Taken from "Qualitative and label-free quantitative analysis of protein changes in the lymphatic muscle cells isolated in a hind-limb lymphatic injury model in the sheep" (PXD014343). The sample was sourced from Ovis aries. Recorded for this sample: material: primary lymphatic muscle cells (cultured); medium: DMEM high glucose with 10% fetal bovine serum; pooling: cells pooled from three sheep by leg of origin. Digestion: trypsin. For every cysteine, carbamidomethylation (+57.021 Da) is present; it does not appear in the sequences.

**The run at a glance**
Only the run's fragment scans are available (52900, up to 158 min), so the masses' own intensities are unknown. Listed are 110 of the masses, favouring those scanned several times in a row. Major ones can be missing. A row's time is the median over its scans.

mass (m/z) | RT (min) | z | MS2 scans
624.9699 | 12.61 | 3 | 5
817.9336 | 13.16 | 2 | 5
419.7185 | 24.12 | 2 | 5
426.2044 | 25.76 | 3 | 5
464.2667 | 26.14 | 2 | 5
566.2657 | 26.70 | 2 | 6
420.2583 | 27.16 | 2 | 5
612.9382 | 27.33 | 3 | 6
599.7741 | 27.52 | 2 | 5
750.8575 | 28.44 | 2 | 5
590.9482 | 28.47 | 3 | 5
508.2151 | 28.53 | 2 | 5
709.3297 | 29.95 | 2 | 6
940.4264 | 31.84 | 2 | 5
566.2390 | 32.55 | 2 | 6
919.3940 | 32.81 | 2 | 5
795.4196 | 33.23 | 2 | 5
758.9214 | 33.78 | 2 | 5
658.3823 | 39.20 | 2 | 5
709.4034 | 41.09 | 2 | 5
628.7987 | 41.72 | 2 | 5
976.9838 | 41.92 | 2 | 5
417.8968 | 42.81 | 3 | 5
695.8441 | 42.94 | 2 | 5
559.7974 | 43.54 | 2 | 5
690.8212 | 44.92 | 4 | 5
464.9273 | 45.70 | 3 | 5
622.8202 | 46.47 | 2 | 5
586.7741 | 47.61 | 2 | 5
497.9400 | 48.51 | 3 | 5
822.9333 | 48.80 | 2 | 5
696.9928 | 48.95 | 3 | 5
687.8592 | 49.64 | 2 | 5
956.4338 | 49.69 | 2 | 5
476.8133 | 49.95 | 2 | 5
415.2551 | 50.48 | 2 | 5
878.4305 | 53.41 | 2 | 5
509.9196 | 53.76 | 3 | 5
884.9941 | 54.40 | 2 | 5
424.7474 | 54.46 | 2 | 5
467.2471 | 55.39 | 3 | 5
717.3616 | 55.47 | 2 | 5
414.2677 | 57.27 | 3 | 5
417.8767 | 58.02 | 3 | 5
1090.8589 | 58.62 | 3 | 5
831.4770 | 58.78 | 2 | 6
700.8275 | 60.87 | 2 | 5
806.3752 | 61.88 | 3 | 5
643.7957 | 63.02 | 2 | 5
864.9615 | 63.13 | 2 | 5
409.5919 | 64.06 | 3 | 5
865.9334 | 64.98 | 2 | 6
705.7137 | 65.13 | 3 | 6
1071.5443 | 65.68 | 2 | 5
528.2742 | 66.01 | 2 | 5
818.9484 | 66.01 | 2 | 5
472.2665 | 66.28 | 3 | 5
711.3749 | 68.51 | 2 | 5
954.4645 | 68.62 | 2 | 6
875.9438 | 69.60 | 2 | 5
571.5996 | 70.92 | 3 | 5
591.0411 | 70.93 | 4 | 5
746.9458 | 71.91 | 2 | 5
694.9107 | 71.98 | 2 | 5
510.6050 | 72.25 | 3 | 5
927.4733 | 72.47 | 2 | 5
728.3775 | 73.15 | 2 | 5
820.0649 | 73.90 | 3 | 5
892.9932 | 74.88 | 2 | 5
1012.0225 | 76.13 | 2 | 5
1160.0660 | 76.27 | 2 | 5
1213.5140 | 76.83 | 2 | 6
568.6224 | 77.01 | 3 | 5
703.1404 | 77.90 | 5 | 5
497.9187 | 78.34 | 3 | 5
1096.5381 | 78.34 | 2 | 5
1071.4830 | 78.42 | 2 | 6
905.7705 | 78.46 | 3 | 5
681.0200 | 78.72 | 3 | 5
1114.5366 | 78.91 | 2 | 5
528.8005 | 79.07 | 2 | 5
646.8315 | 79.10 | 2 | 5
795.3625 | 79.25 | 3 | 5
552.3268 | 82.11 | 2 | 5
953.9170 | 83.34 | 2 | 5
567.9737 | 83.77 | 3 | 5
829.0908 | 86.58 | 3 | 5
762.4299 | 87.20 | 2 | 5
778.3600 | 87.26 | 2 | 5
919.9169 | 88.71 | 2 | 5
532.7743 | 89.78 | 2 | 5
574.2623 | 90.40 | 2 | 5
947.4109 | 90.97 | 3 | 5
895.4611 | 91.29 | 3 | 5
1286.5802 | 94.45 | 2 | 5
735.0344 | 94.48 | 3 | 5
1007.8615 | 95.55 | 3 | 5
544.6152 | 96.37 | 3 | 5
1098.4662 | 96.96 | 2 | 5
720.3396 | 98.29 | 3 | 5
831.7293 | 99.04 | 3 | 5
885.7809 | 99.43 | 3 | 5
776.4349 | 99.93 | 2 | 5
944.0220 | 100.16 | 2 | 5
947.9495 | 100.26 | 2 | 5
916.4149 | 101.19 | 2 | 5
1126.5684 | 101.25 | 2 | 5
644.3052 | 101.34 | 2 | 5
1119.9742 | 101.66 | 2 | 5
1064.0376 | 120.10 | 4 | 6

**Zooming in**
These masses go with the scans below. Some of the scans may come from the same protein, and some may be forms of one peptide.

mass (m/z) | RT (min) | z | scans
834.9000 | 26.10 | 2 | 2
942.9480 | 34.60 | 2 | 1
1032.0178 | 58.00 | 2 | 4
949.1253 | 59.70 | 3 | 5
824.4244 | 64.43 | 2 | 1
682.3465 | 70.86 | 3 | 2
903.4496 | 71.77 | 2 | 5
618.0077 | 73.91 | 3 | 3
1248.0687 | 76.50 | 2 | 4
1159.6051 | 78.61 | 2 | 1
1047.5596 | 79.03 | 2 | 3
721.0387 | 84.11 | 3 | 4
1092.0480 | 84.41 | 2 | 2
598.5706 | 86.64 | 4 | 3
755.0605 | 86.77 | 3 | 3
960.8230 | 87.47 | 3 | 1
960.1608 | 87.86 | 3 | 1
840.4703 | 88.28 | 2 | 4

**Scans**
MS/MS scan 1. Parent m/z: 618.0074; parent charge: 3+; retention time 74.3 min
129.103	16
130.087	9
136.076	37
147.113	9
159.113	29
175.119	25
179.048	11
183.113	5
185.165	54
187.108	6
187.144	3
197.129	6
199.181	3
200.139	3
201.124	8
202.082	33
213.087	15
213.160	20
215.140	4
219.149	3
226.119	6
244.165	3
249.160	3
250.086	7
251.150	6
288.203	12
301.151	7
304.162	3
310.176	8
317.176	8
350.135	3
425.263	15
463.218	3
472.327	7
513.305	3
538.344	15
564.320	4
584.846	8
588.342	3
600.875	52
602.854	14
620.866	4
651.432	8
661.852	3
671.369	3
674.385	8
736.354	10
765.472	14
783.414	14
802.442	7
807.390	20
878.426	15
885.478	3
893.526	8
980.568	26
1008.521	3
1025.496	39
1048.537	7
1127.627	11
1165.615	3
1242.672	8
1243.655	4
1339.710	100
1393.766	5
Annotated peaks: y1 (175.119) | internal IS-H2O (183.113) | a2 (185.165) | internal VP (197.129) | internal IS (201.124) | internal SN (202.082) | internal PD (213.087) | b2 (213.160) | internal LH (251.150) | y2 (288.203) | internal SNV (301.151) | internal DFS (350.135) | y3 (425.263) | b5 (513.305) | y4 (538.344) | y9(2+) (564.320) | y5 (651.432) | y11-NH3(2+) (661.852) | y6 (765.472) | y7 (893.526) | y8 (980.568) | y9 (1127.627) | y10 (1242.672) | y11 (1339.710)
Suggested sequence: VISNVPDFSQNLLHIR - near certain

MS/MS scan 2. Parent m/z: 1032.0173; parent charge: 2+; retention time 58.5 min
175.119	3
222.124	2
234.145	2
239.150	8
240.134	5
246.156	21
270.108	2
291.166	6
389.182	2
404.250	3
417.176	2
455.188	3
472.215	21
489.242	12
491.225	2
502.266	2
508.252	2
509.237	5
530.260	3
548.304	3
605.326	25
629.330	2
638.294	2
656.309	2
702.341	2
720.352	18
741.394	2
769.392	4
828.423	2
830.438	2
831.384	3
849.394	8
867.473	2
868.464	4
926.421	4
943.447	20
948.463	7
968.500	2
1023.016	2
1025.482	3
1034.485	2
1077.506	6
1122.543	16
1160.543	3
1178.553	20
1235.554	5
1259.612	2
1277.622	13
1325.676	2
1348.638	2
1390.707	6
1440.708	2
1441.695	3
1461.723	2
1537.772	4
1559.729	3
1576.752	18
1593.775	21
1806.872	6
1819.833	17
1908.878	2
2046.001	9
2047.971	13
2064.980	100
Annotated peaks: y2 (234.145) | b2-H2O (239.150) | b2-NH3 (240.134) | internal GPD (270.108) | y3 (291.166) | y4 (404.250) | internal GPDF (417.176) | b5-H2O (508.252) | b5-NH3 (509.237) | y6 (548.304) | y7 (605.326) | b6-NH3 (656.309) | y8-H2O (702.341) | y8 (720.352) | y15(2+) (769.392) | y9-H2O (831.384) | y9 (849.394) | b8-H2O (867.473) | b8-NH3 (868.464) | y10 (948.463) | precursor-H2O(2+) (1023.016) | y11 (1077.506) | y12-H2O (1160.543) | y12 (1178.553) | y13-H2O (1259.612) | y13 (1277.622) | b12-H2O (1325.676) | y14 (1390.707) | b13-H2O (1440.708) | b13-NH3 (1441.695) | y15 (1537.772) | y18 (1806.872)
Suggested sequence: QKGPDFLVTEVEN[Deamidated]GGSLGSK - near certain

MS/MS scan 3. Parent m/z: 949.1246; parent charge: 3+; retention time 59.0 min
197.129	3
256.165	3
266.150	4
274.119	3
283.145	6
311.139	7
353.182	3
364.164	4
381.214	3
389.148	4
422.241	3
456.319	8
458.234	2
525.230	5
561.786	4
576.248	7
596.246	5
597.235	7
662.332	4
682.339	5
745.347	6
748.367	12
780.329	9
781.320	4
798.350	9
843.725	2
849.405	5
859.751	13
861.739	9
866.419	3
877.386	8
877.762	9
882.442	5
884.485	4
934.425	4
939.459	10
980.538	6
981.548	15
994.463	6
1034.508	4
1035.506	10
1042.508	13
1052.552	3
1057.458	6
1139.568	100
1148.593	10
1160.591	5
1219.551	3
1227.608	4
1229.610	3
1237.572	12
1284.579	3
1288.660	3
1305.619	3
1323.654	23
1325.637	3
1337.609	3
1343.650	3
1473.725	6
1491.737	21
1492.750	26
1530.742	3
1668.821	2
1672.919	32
Annotated peaks: internal PV (197.129) | internal PAP (266.150) | internal SW (274.119) | internal PAPS (353.182) | internal PSPV (381.214) | internal SWD (389.148) | y4 (458.234) | b5-H2O (596.246) | b5-NH3 (597.235) | y13(2+) (662.332) | y7 (745.347) | b7-H2O (780.329) | b7-NH3 (781.320) | b7 (798.350) | b8-H2O (877.386) | b9 (994.463) | y10 (1042.508) | y11 (1139.568) | y13 (1323.654) | b13-NH3 (1337.609) | y15-H2O (1473.725) | y15 (1491.737) | y15 iso1 (1492.750)
Suggested sequence: QPSWDPSPVSSSVPAPSPPSITADSHSK - very likely

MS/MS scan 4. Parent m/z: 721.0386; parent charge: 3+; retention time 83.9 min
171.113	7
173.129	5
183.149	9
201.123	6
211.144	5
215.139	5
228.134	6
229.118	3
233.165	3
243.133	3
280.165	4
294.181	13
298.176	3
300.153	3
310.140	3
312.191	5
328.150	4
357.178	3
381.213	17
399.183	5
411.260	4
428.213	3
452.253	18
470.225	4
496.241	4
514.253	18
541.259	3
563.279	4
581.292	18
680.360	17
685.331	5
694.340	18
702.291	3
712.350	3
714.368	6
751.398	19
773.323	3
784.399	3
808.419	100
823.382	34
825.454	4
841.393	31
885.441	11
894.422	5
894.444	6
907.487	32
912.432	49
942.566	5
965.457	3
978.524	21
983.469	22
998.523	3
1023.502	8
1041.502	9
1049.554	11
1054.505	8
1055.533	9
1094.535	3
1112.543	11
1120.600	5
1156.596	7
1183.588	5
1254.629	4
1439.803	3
Annotated peaks: a2 (173.129) | internal PI-CO (183.149) | b2 (201.123) | internal PI (211.144) | internal IT (215.139) | internal AVG (228.134) | internal VE (229.118) | b3-H2O (280.165) | y2 (294.181) | b3 (298.176) | internal AVE (300.153) | internal PTE-H2O (310.140) | internal PIT (312.191) | internal PTE (328.150) | internal GAVE (357.178) | y3 (381.213) | b4 (411.260) | y4 (452.253) | internal PTEAA (470.225) | internal PITSD (514.253) | internal PTEAAA (541.259) | y5-H2O (563.279) | y5 (581.292) | y6 (680.360) | b7 (714.368) | y7 (751.398) | y8 (808.419) | y9 (907.487) | y10 (978.524) | b10-H2O (1023.502) | b10 (1041.502) | y11 (1049.554) | b11-H2O (1094.535) | b11 (1112.543) | y12 (1120.600) | b12 (1183.588) | b13 (1254.629)
Suggested sequence: LSPITSDPTEAAAVGAVEASFK - near certain
Probably co-isolated: VALTGLTVAEYFR, 2+, precursor 720.40. Ions: b2 (171.113) | y5 (685.331) | y6 (784.399) | y7 (885.441) | y10 (1156.596)

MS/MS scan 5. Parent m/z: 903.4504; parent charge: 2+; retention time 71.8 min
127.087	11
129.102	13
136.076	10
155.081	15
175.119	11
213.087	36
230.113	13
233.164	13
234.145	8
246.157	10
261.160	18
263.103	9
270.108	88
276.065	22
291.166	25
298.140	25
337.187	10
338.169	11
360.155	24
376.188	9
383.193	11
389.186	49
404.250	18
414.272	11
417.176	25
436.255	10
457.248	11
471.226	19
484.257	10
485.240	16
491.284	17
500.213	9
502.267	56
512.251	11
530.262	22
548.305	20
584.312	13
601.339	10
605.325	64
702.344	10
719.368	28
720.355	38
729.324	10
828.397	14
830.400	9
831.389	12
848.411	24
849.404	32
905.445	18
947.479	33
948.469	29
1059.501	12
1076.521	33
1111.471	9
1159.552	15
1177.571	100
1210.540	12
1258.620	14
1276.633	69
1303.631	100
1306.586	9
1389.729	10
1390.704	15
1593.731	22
Relative to scan 2, this peptide measures about 257.13 Da lighter. Shared peaks include scan 2's y2, y3, y4, y6 and y7.
Annotated peaks: a2 (127.087) | y1-H2O (129.102) | b2 (155.081) | internal PD (213.087) | internal FL-CO (233.164) | y2 (234.145) | internal FL (261.160) | internal DF (263.103) | b3 (270.108) | y3 (291.166) | internal PDF (360.155) | internal DFL (376.188) | y4 (404.250) | b4 (417.176) | y5 (491.284) | a5 (502.267) | b5-H2O (512.251) | b5 (530.262) | y6 (548.305) | y7 (605.325) | y8-NH3 (702.344) | y8 (719.368) | y9-H2O (830.400) | y9-NH3 (831.389) | y9 (848.411) | y10 (947.479) | y11-NH3 (1059.501) | y11 (1076.521) | y12-H2O (1159.552) | y12 (1177.571) | y13 (1276.633) | y14 (1389.729)
Suggested sequence: GPDFLVTEVENGGSLGSK - near certain

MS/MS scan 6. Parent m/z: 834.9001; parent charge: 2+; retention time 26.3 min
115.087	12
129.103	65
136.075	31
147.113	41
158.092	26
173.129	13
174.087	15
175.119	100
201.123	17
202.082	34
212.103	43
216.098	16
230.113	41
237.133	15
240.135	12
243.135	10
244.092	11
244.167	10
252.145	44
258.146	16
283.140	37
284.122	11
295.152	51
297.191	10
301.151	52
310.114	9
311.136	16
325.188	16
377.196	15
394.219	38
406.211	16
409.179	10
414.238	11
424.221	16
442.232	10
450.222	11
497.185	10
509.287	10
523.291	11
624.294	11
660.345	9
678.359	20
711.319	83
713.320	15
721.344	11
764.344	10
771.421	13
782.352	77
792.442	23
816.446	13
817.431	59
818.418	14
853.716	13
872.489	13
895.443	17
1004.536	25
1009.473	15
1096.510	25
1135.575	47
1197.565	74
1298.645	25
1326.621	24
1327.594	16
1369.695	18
Annotated peaks: a2 (115.087) | y1-H2O (129.103) | y1 (147.113) | b3-H2O (212.103) | b3 (230.113) | y2-H2O (258.146) | b4-H2O (325.188) | y4 (450.222) | y6 (624.294) | y7 (711.319) | y8-H2O (764.344) | y8 (782.352) | y9 (895.443) | y10 (1009.473) | y11 (1096.510) | y12 (1197.565) | y13 (1326.621)
Suggested sequence: AASLETSNLASSSSSEK - near certain

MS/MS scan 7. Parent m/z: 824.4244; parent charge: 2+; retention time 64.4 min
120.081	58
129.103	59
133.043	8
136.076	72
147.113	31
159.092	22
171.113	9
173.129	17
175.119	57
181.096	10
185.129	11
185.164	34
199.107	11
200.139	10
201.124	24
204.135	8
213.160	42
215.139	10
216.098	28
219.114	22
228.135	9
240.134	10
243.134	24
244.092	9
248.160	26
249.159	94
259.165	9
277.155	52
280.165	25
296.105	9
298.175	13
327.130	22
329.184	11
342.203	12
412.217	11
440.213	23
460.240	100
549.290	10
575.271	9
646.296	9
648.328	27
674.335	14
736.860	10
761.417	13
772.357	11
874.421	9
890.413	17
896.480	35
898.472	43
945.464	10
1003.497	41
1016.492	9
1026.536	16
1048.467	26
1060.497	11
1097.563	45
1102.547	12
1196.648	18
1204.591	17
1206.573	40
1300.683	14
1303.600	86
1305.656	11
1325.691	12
Annotated peaks: y1-H2O (129.103) | immonium Y (136.076) | y1 (147.113) | y2 (248.160) | a2 (249.159) | b2 (277.155) | internal PTV-H2O (280.165) | internal PTV (298.175) | y4 (460.240) | y5 (575.271) | y6 (674.335) | y8 (890.413) | y9 (1003.497) | y10 (1102.547) | y12 (1300.683)
Suggested sequence: YIAPTVLTDVDPDTK - near certain

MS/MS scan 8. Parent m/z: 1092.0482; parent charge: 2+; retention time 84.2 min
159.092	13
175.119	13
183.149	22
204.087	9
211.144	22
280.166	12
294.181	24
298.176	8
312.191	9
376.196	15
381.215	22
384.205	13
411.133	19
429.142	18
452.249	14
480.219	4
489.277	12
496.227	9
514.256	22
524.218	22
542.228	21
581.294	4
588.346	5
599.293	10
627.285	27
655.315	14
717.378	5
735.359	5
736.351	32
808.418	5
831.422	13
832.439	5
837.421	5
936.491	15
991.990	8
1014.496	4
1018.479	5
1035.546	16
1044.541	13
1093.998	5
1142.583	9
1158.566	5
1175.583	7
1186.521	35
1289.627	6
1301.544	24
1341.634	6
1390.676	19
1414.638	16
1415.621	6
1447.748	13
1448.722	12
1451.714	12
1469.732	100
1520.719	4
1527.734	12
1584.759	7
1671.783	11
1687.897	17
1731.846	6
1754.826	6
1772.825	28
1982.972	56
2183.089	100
Compared with scan 4, the neutral mass is about 21.99 Da heavier. Recurring here: that scan's b3, y2, y3, y4, y5 and y8. Moved by the same mass: that scan's b7 to 736.351.
Annotated peaks: b3-H2O (280.166) | y2 (294.181) | b3 (298.176) | internal PIT (312.191) | y3 (381.215) | y4 (452.249) | y5 (581.294) | b7 (736.351) | y8 (808.418) | y20(2+) (991.990) | y15 (1447.748) | y16 (1584.759) | y17 (1671.783) | b18 (1731.846) | y18-H2O (1754.826) | y18 (1772.825) | y20 (1982.972) | precursor (2183.089)
Suggested sequence: LSPITSDPTEAAAVGAVEASFK with a sodium ion in place of a proton (+21.982 Da) (unlocalised) - very likely

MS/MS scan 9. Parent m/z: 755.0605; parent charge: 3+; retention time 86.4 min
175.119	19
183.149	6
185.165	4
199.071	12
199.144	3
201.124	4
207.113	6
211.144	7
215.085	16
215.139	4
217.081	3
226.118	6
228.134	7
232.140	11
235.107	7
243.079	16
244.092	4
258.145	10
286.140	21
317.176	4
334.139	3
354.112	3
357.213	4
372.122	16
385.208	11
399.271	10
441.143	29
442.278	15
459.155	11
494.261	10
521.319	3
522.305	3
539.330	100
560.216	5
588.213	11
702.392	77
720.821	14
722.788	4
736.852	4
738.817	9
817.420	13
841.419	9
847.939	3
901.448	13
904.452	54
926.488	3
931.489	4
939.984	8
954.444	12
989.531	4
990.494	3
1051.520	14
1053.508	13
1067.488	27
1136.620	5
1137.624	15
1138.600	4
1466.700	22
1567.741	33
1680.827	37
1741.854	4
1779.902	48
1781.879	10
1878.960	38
Annotated peaks: y1 (175.119) | a3 (258.145) | b3 (286.140) | a4 (357.213) | b4 (385.208) | y17(2+) (939.984) | y10 (1067.488) | y13 (1466.700) | y14 (1567.741) | y15 (1680.827) | y16 (1779.902) | y17 (1878.960)
Suggested sequence: GDIVVVLTGWRPGSGFTNTMR - very likely

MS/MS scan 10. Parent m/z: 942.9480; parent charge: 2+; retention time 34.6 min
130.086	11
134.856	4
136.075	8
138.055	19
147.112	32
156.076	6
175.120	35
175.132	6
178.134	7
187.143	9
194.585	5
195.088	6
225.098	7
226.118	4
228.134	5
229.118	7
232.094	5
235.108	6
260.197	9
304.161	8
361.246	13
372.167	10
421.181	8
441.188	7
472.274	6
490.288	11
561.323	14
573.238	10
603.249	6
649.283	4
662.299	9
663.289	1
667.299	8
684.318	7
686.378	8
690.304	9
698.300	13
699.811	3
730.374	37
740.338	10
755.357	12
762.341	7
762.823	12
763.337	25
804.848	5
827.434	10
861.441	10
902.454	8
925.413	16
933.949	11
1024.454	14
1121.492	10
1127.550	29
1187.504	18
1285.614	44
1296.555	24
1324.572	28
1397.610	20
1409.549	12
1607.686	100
Annotated peaks: y1-NH3 (130.086) | immonium Y (136.075) | y1 (147.112) | internal HG (195.088) | internal SH (225.098) | b2 (229.118) | internal FS (235.108) | y2 (260.197) | y3 (361.246) | internal FSH (372.167) | y4-H2O (472.274) | y4 (490.288) | y5 (561.323) | b12(2+) (698.300) | b7-H2O (740.338) | y13(2+) (755.357) | b13(2+) (762.823) | b14-NH3(2+) (804.848) | y7 (861.441) | precursor-H2O(2+) (933.949) | b9 (1024.454) | y9 (1127.550) | b10 (1187.504) | y11 (1285.614) | b11 (1324.572) | b14-H2O (1607.686)
Suggested sequence: LN[Deamidated]FSHGTHEYHAETIK - very likely

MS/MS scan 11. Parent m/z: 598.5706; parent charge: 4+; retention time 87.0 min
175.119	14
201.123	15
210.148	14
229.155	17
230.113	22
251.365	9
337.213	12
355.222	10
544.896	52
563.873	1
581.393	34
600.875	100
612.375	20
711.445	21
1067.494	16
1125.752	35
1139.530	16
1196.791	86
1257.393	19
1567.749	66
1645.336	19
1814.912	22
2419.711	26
Compared with scan 9, this peptide measures about 128.09 Da heavier. Recurring here: scan 9's y1, y10 and y14.
Annotated peaks: y1 (175.119) | b6 (612.375) | b7 (711.445) | y10 (1067.494) | y14 (1567.749)
Suggested sequence: KGDIVVVLTGWRPGSGFTNTMR - toss-up

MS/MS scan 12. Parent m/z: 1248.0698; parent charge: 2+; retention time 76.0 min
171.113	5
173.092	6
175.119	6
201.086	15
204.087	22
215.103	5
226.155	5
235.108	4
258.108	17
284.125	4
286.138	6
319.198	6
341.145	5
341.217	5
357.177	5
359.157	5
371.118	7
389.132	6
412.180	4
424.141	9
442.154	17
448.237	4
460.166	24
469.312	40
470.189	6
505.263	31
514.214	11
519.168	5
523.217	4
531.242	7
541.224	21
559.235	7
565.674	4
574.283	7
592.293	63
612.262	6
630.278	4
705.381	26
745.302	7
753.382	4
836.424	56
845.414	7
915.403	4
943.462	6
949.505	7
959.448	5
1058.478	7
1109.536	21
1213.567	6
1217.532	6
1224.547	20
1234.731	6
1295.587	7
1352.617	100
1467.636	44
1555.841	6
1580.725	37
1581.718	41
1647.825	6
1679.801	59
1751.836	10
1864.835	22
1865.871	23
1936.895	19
Annotated peaks: internal VA (171.113) | a2 (173.092) | b2 (201.086) | internal DV (215.103) | b3 (258.108) | internal DVA (286.138) | y3 (319.198) | internal VAN[Deamidated]A (357.177) | internal GSDV (359.157) | internal EGSD (389.132) | b5-H2O (442.154) | y4 (448.237) | b5 (460.166) | y5 (505.263) | a6 (531.242) | b6-H2O (541.224) | b6 (559.235) | y6-H2O (574.283) | y6 (592.293) | b7-H2O (612.262) | b7 (630.278) | y7 (705.381) | b8 (745.302) | y8 (836.424) | b10 (915.403) | y9 (949.505) | y10 (1109.536) | y11 (1224.547) | y12 (1295.587) | y13 (1352.617) | y14 (1467.636) | y15 (1580.725) | y15 iso1 (1581.718) | y16 (1679.801) | y18 (1865.871) | y19 (1936.895)
Suggested sequence: AEGSDVAN[Deamidated]AVLDGADCIMLSGETAK - near certain

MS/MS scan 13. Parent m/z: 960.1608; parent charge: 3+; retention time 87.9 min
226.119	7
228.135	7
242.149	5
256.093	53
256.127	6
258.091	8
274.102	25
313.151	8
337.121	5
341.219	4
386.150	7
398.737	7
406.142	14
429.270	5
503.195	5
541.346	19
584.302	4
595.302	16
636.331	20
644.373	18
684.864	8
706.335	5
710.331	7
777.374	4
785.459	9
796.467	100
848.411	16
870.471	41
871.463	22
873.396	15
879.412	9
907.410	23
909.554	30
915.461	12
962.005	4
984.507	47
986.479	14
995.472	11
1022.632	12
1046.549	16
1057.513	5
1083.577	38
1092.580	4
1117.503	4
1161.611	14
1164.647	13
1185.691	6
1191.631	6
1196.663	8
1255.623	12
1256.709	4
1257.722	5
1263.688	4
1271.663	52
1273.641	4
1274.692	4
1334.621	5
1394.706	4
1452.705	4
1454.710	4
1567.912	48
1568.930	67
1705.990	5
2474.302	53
Annotated peaks: b3-H2O (256.093) | b3 (274.102) | internal PQS (313.151) | internal PCQ (386.150) | y7(2+) (398.737) | y7 (796.467) | y8 (909.554) | y9 (1022.632) | y10 (1185.691) | y14 (1567.912) | y22 (2474.302)
Suggested sequence: DSAMPCQSSPLHPTLAYLLPQSPIVR - very likely

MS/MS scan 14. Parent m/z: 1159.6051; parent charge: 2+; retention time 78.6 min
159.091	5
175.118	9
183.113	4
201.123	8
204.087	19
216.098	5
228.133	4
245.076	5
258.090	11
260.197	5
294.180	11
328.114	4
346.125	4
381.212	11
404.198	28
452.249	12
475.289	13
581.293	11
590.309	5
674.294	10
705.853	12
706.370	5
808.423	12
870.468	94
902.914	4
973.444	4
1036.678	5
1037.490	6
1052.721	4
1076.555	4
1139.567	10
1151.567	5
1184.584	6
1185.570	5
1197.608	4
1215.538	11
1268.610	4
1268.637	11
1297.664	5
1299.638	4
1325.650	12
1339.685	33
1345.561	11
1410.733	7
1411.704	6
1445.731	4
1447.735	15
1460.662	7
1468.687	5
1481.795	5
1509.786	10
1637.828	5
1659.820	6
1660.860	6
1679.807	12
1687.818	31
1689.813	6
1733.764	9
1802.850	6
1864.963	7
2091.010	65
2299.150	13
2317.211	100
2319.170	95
Annotated peaks: internal AVG (228.133) | y2 (294.180) | y3 (381.212) | y4 (452.249) | y5 (581.293) | b11-H2O(2+) (590.309) | b14(2+) (705.853) | y8 (808.423) | b8 (870.468) | b11 (1197.608) | b12 (1268.637) | b13 (1339.685) | b14 (1410.733) | y15 (1447.735) | a15 (1481.795) | b15 (1509.786) | b17 (1637.828) | precursor (2317.211)
Suggested sequence: RLSPITSDPTEAAAVGAVEASFK with an M+1 precursor - near certain

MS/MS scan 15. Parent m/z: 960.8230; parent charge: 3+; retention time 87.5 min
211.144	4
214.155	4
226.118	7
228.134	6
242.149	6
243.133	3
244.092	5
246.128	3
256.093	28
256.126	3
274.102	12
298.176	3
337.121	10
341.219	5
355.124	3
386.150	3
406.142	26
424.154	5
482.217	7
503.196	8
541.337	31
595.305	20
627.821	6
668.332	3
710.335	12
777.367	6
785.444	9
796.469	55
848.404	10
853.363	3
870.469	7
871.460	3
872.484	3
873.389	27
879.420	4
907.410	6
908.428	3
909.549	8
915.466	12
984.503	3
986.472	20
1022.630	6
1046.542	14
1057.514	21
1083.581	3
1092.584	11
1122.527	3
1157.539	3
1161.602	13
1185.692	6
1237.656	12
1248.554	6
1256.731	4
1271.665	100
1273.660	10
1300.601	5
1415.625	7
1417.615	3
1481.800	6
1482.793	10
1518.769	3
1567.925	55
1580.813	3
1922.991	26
Annotated peaks: b3-H2O (256.093) | b3 (274.102) | internal SPL (298.176) | internal PCQ (386.150) | y7 (796.469) | y8 (909.549) | y9 (1022.630) | y10 (1185.692) | y22(2+) (1237.656) | y11 (1256.731) | y14 (1567.925)
Suggested sequence: DSAMPCQSSPLHPTLAYLLPQSPIVR with an M+2 precursor - very likely

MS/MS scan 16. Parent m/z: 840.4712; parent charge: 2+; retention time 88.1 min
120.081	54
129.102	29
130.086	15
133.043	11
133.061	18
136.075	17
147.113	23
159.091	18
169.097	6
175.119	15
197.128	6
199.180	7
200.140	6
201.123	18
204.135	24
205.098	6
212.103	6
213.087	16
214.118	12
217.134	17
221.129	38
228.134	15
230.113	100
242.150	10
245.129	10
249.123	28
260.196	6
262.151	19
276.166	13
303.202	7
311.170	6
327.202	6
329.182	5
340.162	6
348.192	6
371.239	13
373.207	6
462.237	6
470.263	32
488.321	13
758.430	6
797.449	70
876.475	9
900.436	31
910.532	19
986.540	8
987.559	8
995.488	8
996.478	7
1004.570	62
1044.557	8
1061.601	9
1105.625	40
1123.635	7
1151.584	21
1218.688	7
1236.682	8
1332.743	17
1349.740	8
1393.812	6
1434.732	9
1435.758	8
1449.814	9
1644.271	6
Annotated peaks: immonium F (120.081) | y1-H2O (129.102) | y1-NH3 (130.086) | y1 (147.113) | y2 (204.135) | a2 (221.129) | b2 (249.123) | y3 (303.202) | internal NIT-H2O (311.170) | internal VNI (327.202) | internal NIT (329.182) | b3 (348.192) | b4 (462.237) | y10-NH3 (987.559) | b9 (995.488) | y10 (1004.570) | y11 (1105.625) | b11 (1151.584) | y12 (1218.688) | y13 (1332.743)
Suggested sequence: TFVNITPAEVGILVGK with a sodium ion in place of a proton (+21.982 Da) (unlocalised) - very likely

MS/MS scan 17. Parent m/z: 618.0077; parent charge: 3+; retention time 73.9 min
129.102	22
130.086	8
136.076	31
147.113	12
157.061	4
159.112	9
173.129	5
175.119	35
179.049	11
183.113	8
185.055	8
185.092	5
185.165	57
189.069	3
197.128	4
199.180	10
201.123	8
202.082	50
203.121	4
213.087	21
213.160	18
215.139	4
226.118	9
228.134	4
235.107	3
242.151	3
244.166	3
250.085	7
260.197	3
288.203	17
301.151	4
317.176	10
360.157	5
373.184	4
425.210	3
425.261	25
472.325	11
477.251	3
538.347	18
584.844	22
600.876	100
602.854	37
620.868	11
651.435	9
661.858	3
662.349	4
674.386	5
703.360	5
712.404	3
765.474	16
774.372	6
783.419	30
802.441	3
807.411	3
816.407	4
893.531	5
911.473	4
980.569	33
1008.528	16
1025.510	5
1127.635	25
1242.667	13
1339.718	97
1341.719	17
The same precursor as scan 1 and at about the same time. Shared peaks include that scan's y4, y5, y6, y7, y8, y9, y10 and y11.
Annotated peaks: y1 (175.119) | a2 (185.165) | b2 (213.160) | y2 (288.203) | internal SNV (301.151) | internal PDF (360.157) | y3 (425.261) | y4 (538.347) | y5 (651.435) | y6 (765.474) | y7 (893.531) | y8 (980.569) | y9 (1127.635) | y10 (1242.667) | y11 (1339.718)
Suggested sequence: VISNVPDFSQNLLHIR - near certain

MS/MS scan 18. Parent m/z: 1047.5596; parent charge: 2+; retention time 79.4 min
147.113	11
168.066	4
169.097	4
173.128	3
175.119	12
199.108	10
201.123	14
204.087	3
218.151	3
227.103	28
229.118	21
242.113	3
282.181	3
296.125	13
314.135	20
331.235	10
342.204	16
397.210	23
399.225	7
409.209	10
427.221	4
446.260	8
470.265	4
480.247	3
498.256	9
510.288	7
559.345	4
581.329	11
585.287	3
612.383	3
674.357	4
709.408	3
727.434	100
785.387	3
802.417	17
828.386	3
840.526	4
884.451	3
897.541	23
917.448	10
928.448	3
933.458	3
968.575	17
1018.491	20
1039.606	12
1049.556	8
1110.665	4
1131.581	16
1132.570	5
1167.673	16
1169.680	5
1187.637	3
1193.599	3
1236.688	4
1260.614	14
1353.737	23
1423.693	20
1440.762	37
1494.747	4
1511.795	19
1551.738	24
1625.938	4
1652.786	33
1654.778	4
Annotated peaks: y1 (147.113) | internal PA (169.097) | internal PE-CO (199.108) | y2-NH3 (201.123) | y2 (218.151) | internal PE (227.103) | internal LPA (282.181) | internal PES-H2O (296.125) | internal PES (314.135) | y3 (331.235) | internal PALD (397.210) | internal PESL (427.221) | y4 (446.260) | internal PESLA (498.256) | internal PALDL (510.288) | y5 (559.345) | internal PALDLA (581.329) | internal PESLAS (585.287) | y7 (727.434) | y8 (840.526) | y9 (897.541) | y10 (968.575) | y11 (1039.606) | y12 (1110.665) | y13 (1167.673) | y15 (1353.737) | y16 (1440.762) | y17 (1511.795)
Suggested sequence: GVPESLASGEGAAAGLPALDLAK - near certain
Probably co-isolated: DLLVTGAYEITDQSGGAGGLR, 2+, precursor 1047.03. Ions: y1 (175.119) | b2 (229.118) | b3 (342.204) | y8 (674.357) | y9 (802.417) | y10 (917.448) | y11 (1018.491) | y12 (1131.581) | y13 (1260.614) | y16 (1551.738) | y17 (1652.786)

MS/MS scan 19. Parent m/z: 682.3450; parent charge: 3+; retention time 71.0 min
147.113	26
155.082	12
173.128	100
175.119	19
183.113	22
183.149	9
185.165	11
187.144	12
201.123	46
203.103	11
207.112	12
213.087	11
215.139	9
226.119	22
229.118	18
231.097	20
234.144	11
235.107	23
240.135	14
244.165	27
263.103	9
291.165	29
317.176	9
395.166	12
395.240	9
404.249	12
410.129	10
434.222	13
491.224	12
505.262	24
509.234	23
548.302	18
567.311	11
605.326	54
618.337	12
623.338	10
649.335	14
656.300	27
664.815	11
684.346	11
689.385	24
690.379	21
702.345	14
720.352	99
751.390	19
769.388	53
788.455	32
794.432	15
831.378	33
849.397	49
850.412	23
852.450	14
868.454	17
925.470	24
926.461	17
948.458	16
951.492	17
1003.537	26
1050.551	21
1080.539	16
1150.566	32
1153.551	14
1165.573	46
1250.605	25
Compared with scan 2, the neutral mass is about 18.01 Da lighter. Shared peaks include that scan's y2, y3, y4, y6 and y7.
Annotated peaks: y1 (147.113) | y2 (234.144) | b2 (240.135) | y3 (291.165) | y4 (404.249) | b5-H2O (491.224) | b5 (509.234) | y6 (548.302) | y7 (605.326) | b6 (656.300) | y8-NH3 (702.345) | b7 (769.388) | y9-NH3 (831.378) | b8 (868.454) | b9-H2O (951.492) | b10-H2O (1080.539)
Suggested sequence: [Gln->pyro-Glu]-QKGPDFLVTEVENGGSLGSK - near certain

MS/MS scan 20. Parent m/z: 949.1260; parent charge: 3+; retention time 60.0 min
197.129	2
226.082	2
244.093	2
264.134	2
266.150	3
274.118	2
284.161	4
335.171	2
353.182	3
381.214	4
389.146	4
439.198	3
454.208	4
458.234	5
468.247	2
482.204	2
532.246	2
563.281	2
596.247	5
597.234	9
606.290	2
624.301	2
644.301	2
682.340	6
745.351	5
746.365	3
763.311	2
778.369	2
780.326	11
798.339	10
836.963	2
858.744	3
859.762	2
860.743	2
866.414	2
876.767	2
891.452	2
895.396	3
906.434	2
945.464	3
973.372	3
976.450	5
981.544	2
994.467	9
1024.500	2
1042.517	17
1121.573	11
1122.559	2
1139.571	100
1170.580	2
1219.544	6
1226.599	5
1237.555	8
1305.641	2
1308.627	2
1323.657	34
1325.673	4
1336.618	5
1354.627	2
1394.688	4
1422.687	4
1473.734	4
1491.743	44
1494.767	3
Same precursor as scan 3. Recurring here: that scan's b7, b9, y4, y7, y10, y11, y13 and y15.
Annotated peaks: internal PV (197.129) | internal PAP (266.150) | internal SW (274.118) | internal SPV (284.161) | internal PAPS (353.182) | internal PSPV (381.214) | internal SWD (389.146) | y4 (458.234) | internal PSPVS (468.247) | b4-NH3 (482.204) | b5-H2O (596.247) | b5-NH3 (597.234) | y6 (644.301) | y7 (745.351) | y15(2+) (746.365) | b7-H2O (780.326) | b7 (798.339) | b8 (895.396) | y9 (945.464) | b9-H2O (976.450) | b9 (994.467) | y10 (1042.517) | y11-H2O (1121.573) | y11 (1139.571) | y12 (1226.599) | b12-H2O (1237.555) | y13-H2O (1305.641) | y13 (1323.657) | b13-H2O (1336.618) | b13 (1354.627) | y14 (1394.688) | y15-H2O (1473.734) | y15 (1491.743)
Suggested sequence: QPSWDPSPVSSSVPAPSPPSITADSHSK - very likely

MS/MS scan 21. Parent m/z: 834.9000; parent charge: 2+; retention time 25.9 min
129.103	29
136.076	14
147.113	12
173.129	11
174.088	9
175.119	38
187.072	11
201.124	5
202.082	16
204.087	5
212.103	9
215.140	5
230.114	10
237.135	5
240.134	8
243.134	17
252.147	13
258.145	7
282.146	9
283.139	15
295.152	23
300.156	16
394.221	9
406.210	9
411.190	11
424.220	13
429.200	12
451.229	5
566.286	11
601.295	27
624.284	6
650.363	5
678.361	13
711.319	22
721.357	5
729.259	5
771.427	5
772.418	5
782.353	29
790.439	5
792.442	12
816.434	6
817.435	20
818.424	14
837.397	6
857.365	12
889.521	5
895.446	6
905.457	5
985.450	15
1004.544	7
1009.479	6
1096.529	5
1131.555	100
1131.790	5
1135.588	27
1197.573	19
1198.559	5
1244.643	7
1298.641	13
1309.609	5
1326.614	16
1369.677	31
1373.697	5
Same precursor as scan 6 and at about the same time. The peaks in common include scan 6's y6, y7, y8, y9, y10, y11, y12 and y13.
Annotated peaks: y1-H2O (129.103) | y1 (147.113) | b3-H2O (212.103) | b3 (230.114) | y2-H2O (258.145) | y6 (624.284) | y7 (711.319) | y8 (782.353) | y9 (895.446) | y10 (1009.479) | y11 (1096.529) | y12 (1197.573) | y13 (1326.614)
Suggested sequence: AASLETSNLASSSSSEK - near certain

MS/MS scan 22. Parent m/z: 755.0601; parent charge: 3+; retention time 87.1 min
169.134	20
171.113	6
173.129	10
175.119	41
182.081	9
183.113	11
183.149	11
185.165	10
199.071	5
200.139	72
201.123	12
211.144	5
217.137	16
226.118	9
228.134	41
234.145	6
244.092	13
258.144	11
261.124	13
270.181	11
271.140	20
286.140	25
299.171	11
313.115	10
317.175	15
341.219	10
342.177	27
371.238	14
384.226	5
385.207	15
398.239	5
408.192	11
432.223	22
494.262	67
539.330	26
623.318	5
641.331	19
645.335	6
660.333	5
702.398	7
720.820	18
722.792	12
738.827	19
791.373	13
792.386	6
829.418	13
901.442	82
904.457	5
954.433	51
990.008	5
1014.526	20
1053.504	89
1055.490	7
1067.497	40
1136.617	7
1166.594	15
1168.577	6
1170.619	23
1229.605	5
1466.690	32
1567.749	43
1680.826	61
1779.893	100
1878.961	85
The same precursor as scan 9. Recurring here: that scan's b4, y1, y10, y13, y14, y15, y16 and y17.
Annotated peaks: y1 (175.119) | a3 (258.144) | b3 (286.140) | b4 (385.207) | y10 (1067.497) | y13 (1466.690) | y14 (1567.749) | y15 (1680.826) | y16 (1779.893) | y17 (1878.961)
Suggested sequence: GDIVVVLTGWRPGSGFTNTMR - very likely
Probably co-isolated: NIIGVIPYFPYSK, 2+, precursor 755.92. Ions: b2 (228.134) | y2 (234.145) | b3 (341.219) | b4 (398.239) | y4 (494.262) | y5 (641.331) | y7 (901.442) | y8 (1014.526) | y10 (1170.619)

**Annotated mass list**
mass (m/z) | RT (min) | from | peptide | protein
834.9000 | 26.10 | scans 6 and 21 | AASLETSNLASSSSSEK | UBXN4
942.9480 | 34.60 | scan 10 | LN[Deamidated]FSHGTHEYHAETIK | PKM
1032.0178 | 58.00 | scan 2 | QKGPDFLVTEVEN[Deamidated]GGSLGSK | PKM
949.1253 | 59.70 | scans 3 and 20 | QPSWDPSPVSSSVPAPSPPSITADSHSK | RTN4
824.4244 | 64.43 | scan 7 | YIAPTVLTDVDPDTK | Multidrug and toxin extrusion protein (A0A836D1N9)
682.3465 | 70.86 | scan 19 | [Gln->pyro-Glu]-QKGPDFLVTEVENGGSLGSK | PKM
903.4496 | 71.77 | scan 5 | GPDFLVTEVENGGSLGSK | PKM
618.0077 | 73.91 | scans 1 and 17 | VISNVPDFSQNLLHIR | a variant or close relative of T-complex protein 1 subunit gamma (A0A836D7I4)
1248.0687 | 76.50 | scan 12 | AEGSDVAN[Deamidated]AVLDGADCIMLSGETAK | PKM
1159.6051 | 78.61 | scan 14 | RLSPITSDPTEAAAVGAVEASFK with an M+1 precursor | PKM
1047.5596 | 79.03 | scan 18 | GVPESLASGEGAAAGLPALDLAK | DDAH2
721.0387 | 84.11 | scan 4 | LSPITSDPTEAAAVGAVEASFK | PKM
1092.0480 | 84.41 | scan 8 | LSPITSDPTEAAAVGAVEASFK + a sodium ion in place of a proton (+21.982 Da) (site open) | PKM
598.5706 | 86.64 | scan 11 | KGDIVVVLTGWRPGSGFTNTMR (uncertain) | PKM, if the peptide is right
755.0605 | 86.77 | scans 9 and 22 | GDIVVVLTGWRPGSGFTNTMR | PKM
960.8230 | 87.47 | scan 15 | DSAMPCQSSPLHPTLAYLLPQSPIVR with an M+2 precursor | T-complex protein 1 subunit gamma (A0A836D7I4)
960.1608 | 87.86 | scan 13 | DSAMPCQSSPLHPTLAYLLPQSPIVR | T-complex protein 1 subunit gamma (A0A836D7I4)
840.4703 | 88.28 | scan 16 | TFVNITPAEVGILVGK with a sodium ion in place of a proton (+21.982 Da); the site is not settled | PFN1

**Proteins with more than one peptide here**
- Scans 1, 13, 15 and 17: 2 peptides of T-complex protein 1 subunit gamma (JEQ12_000984, A0A836D7I4) or of its close relatives.
- Scans 2, 4, 5, 8, 9, 10, 12, 14, 19 and 22: 7 peptides of Pyruvate kinase M1/2 (PKM, A0AC11ATU8). These scans cover residues 74-89, 187-206, 343-367, 400-422 and 506-526 of its 531 residues. Scan 11 may belong here too.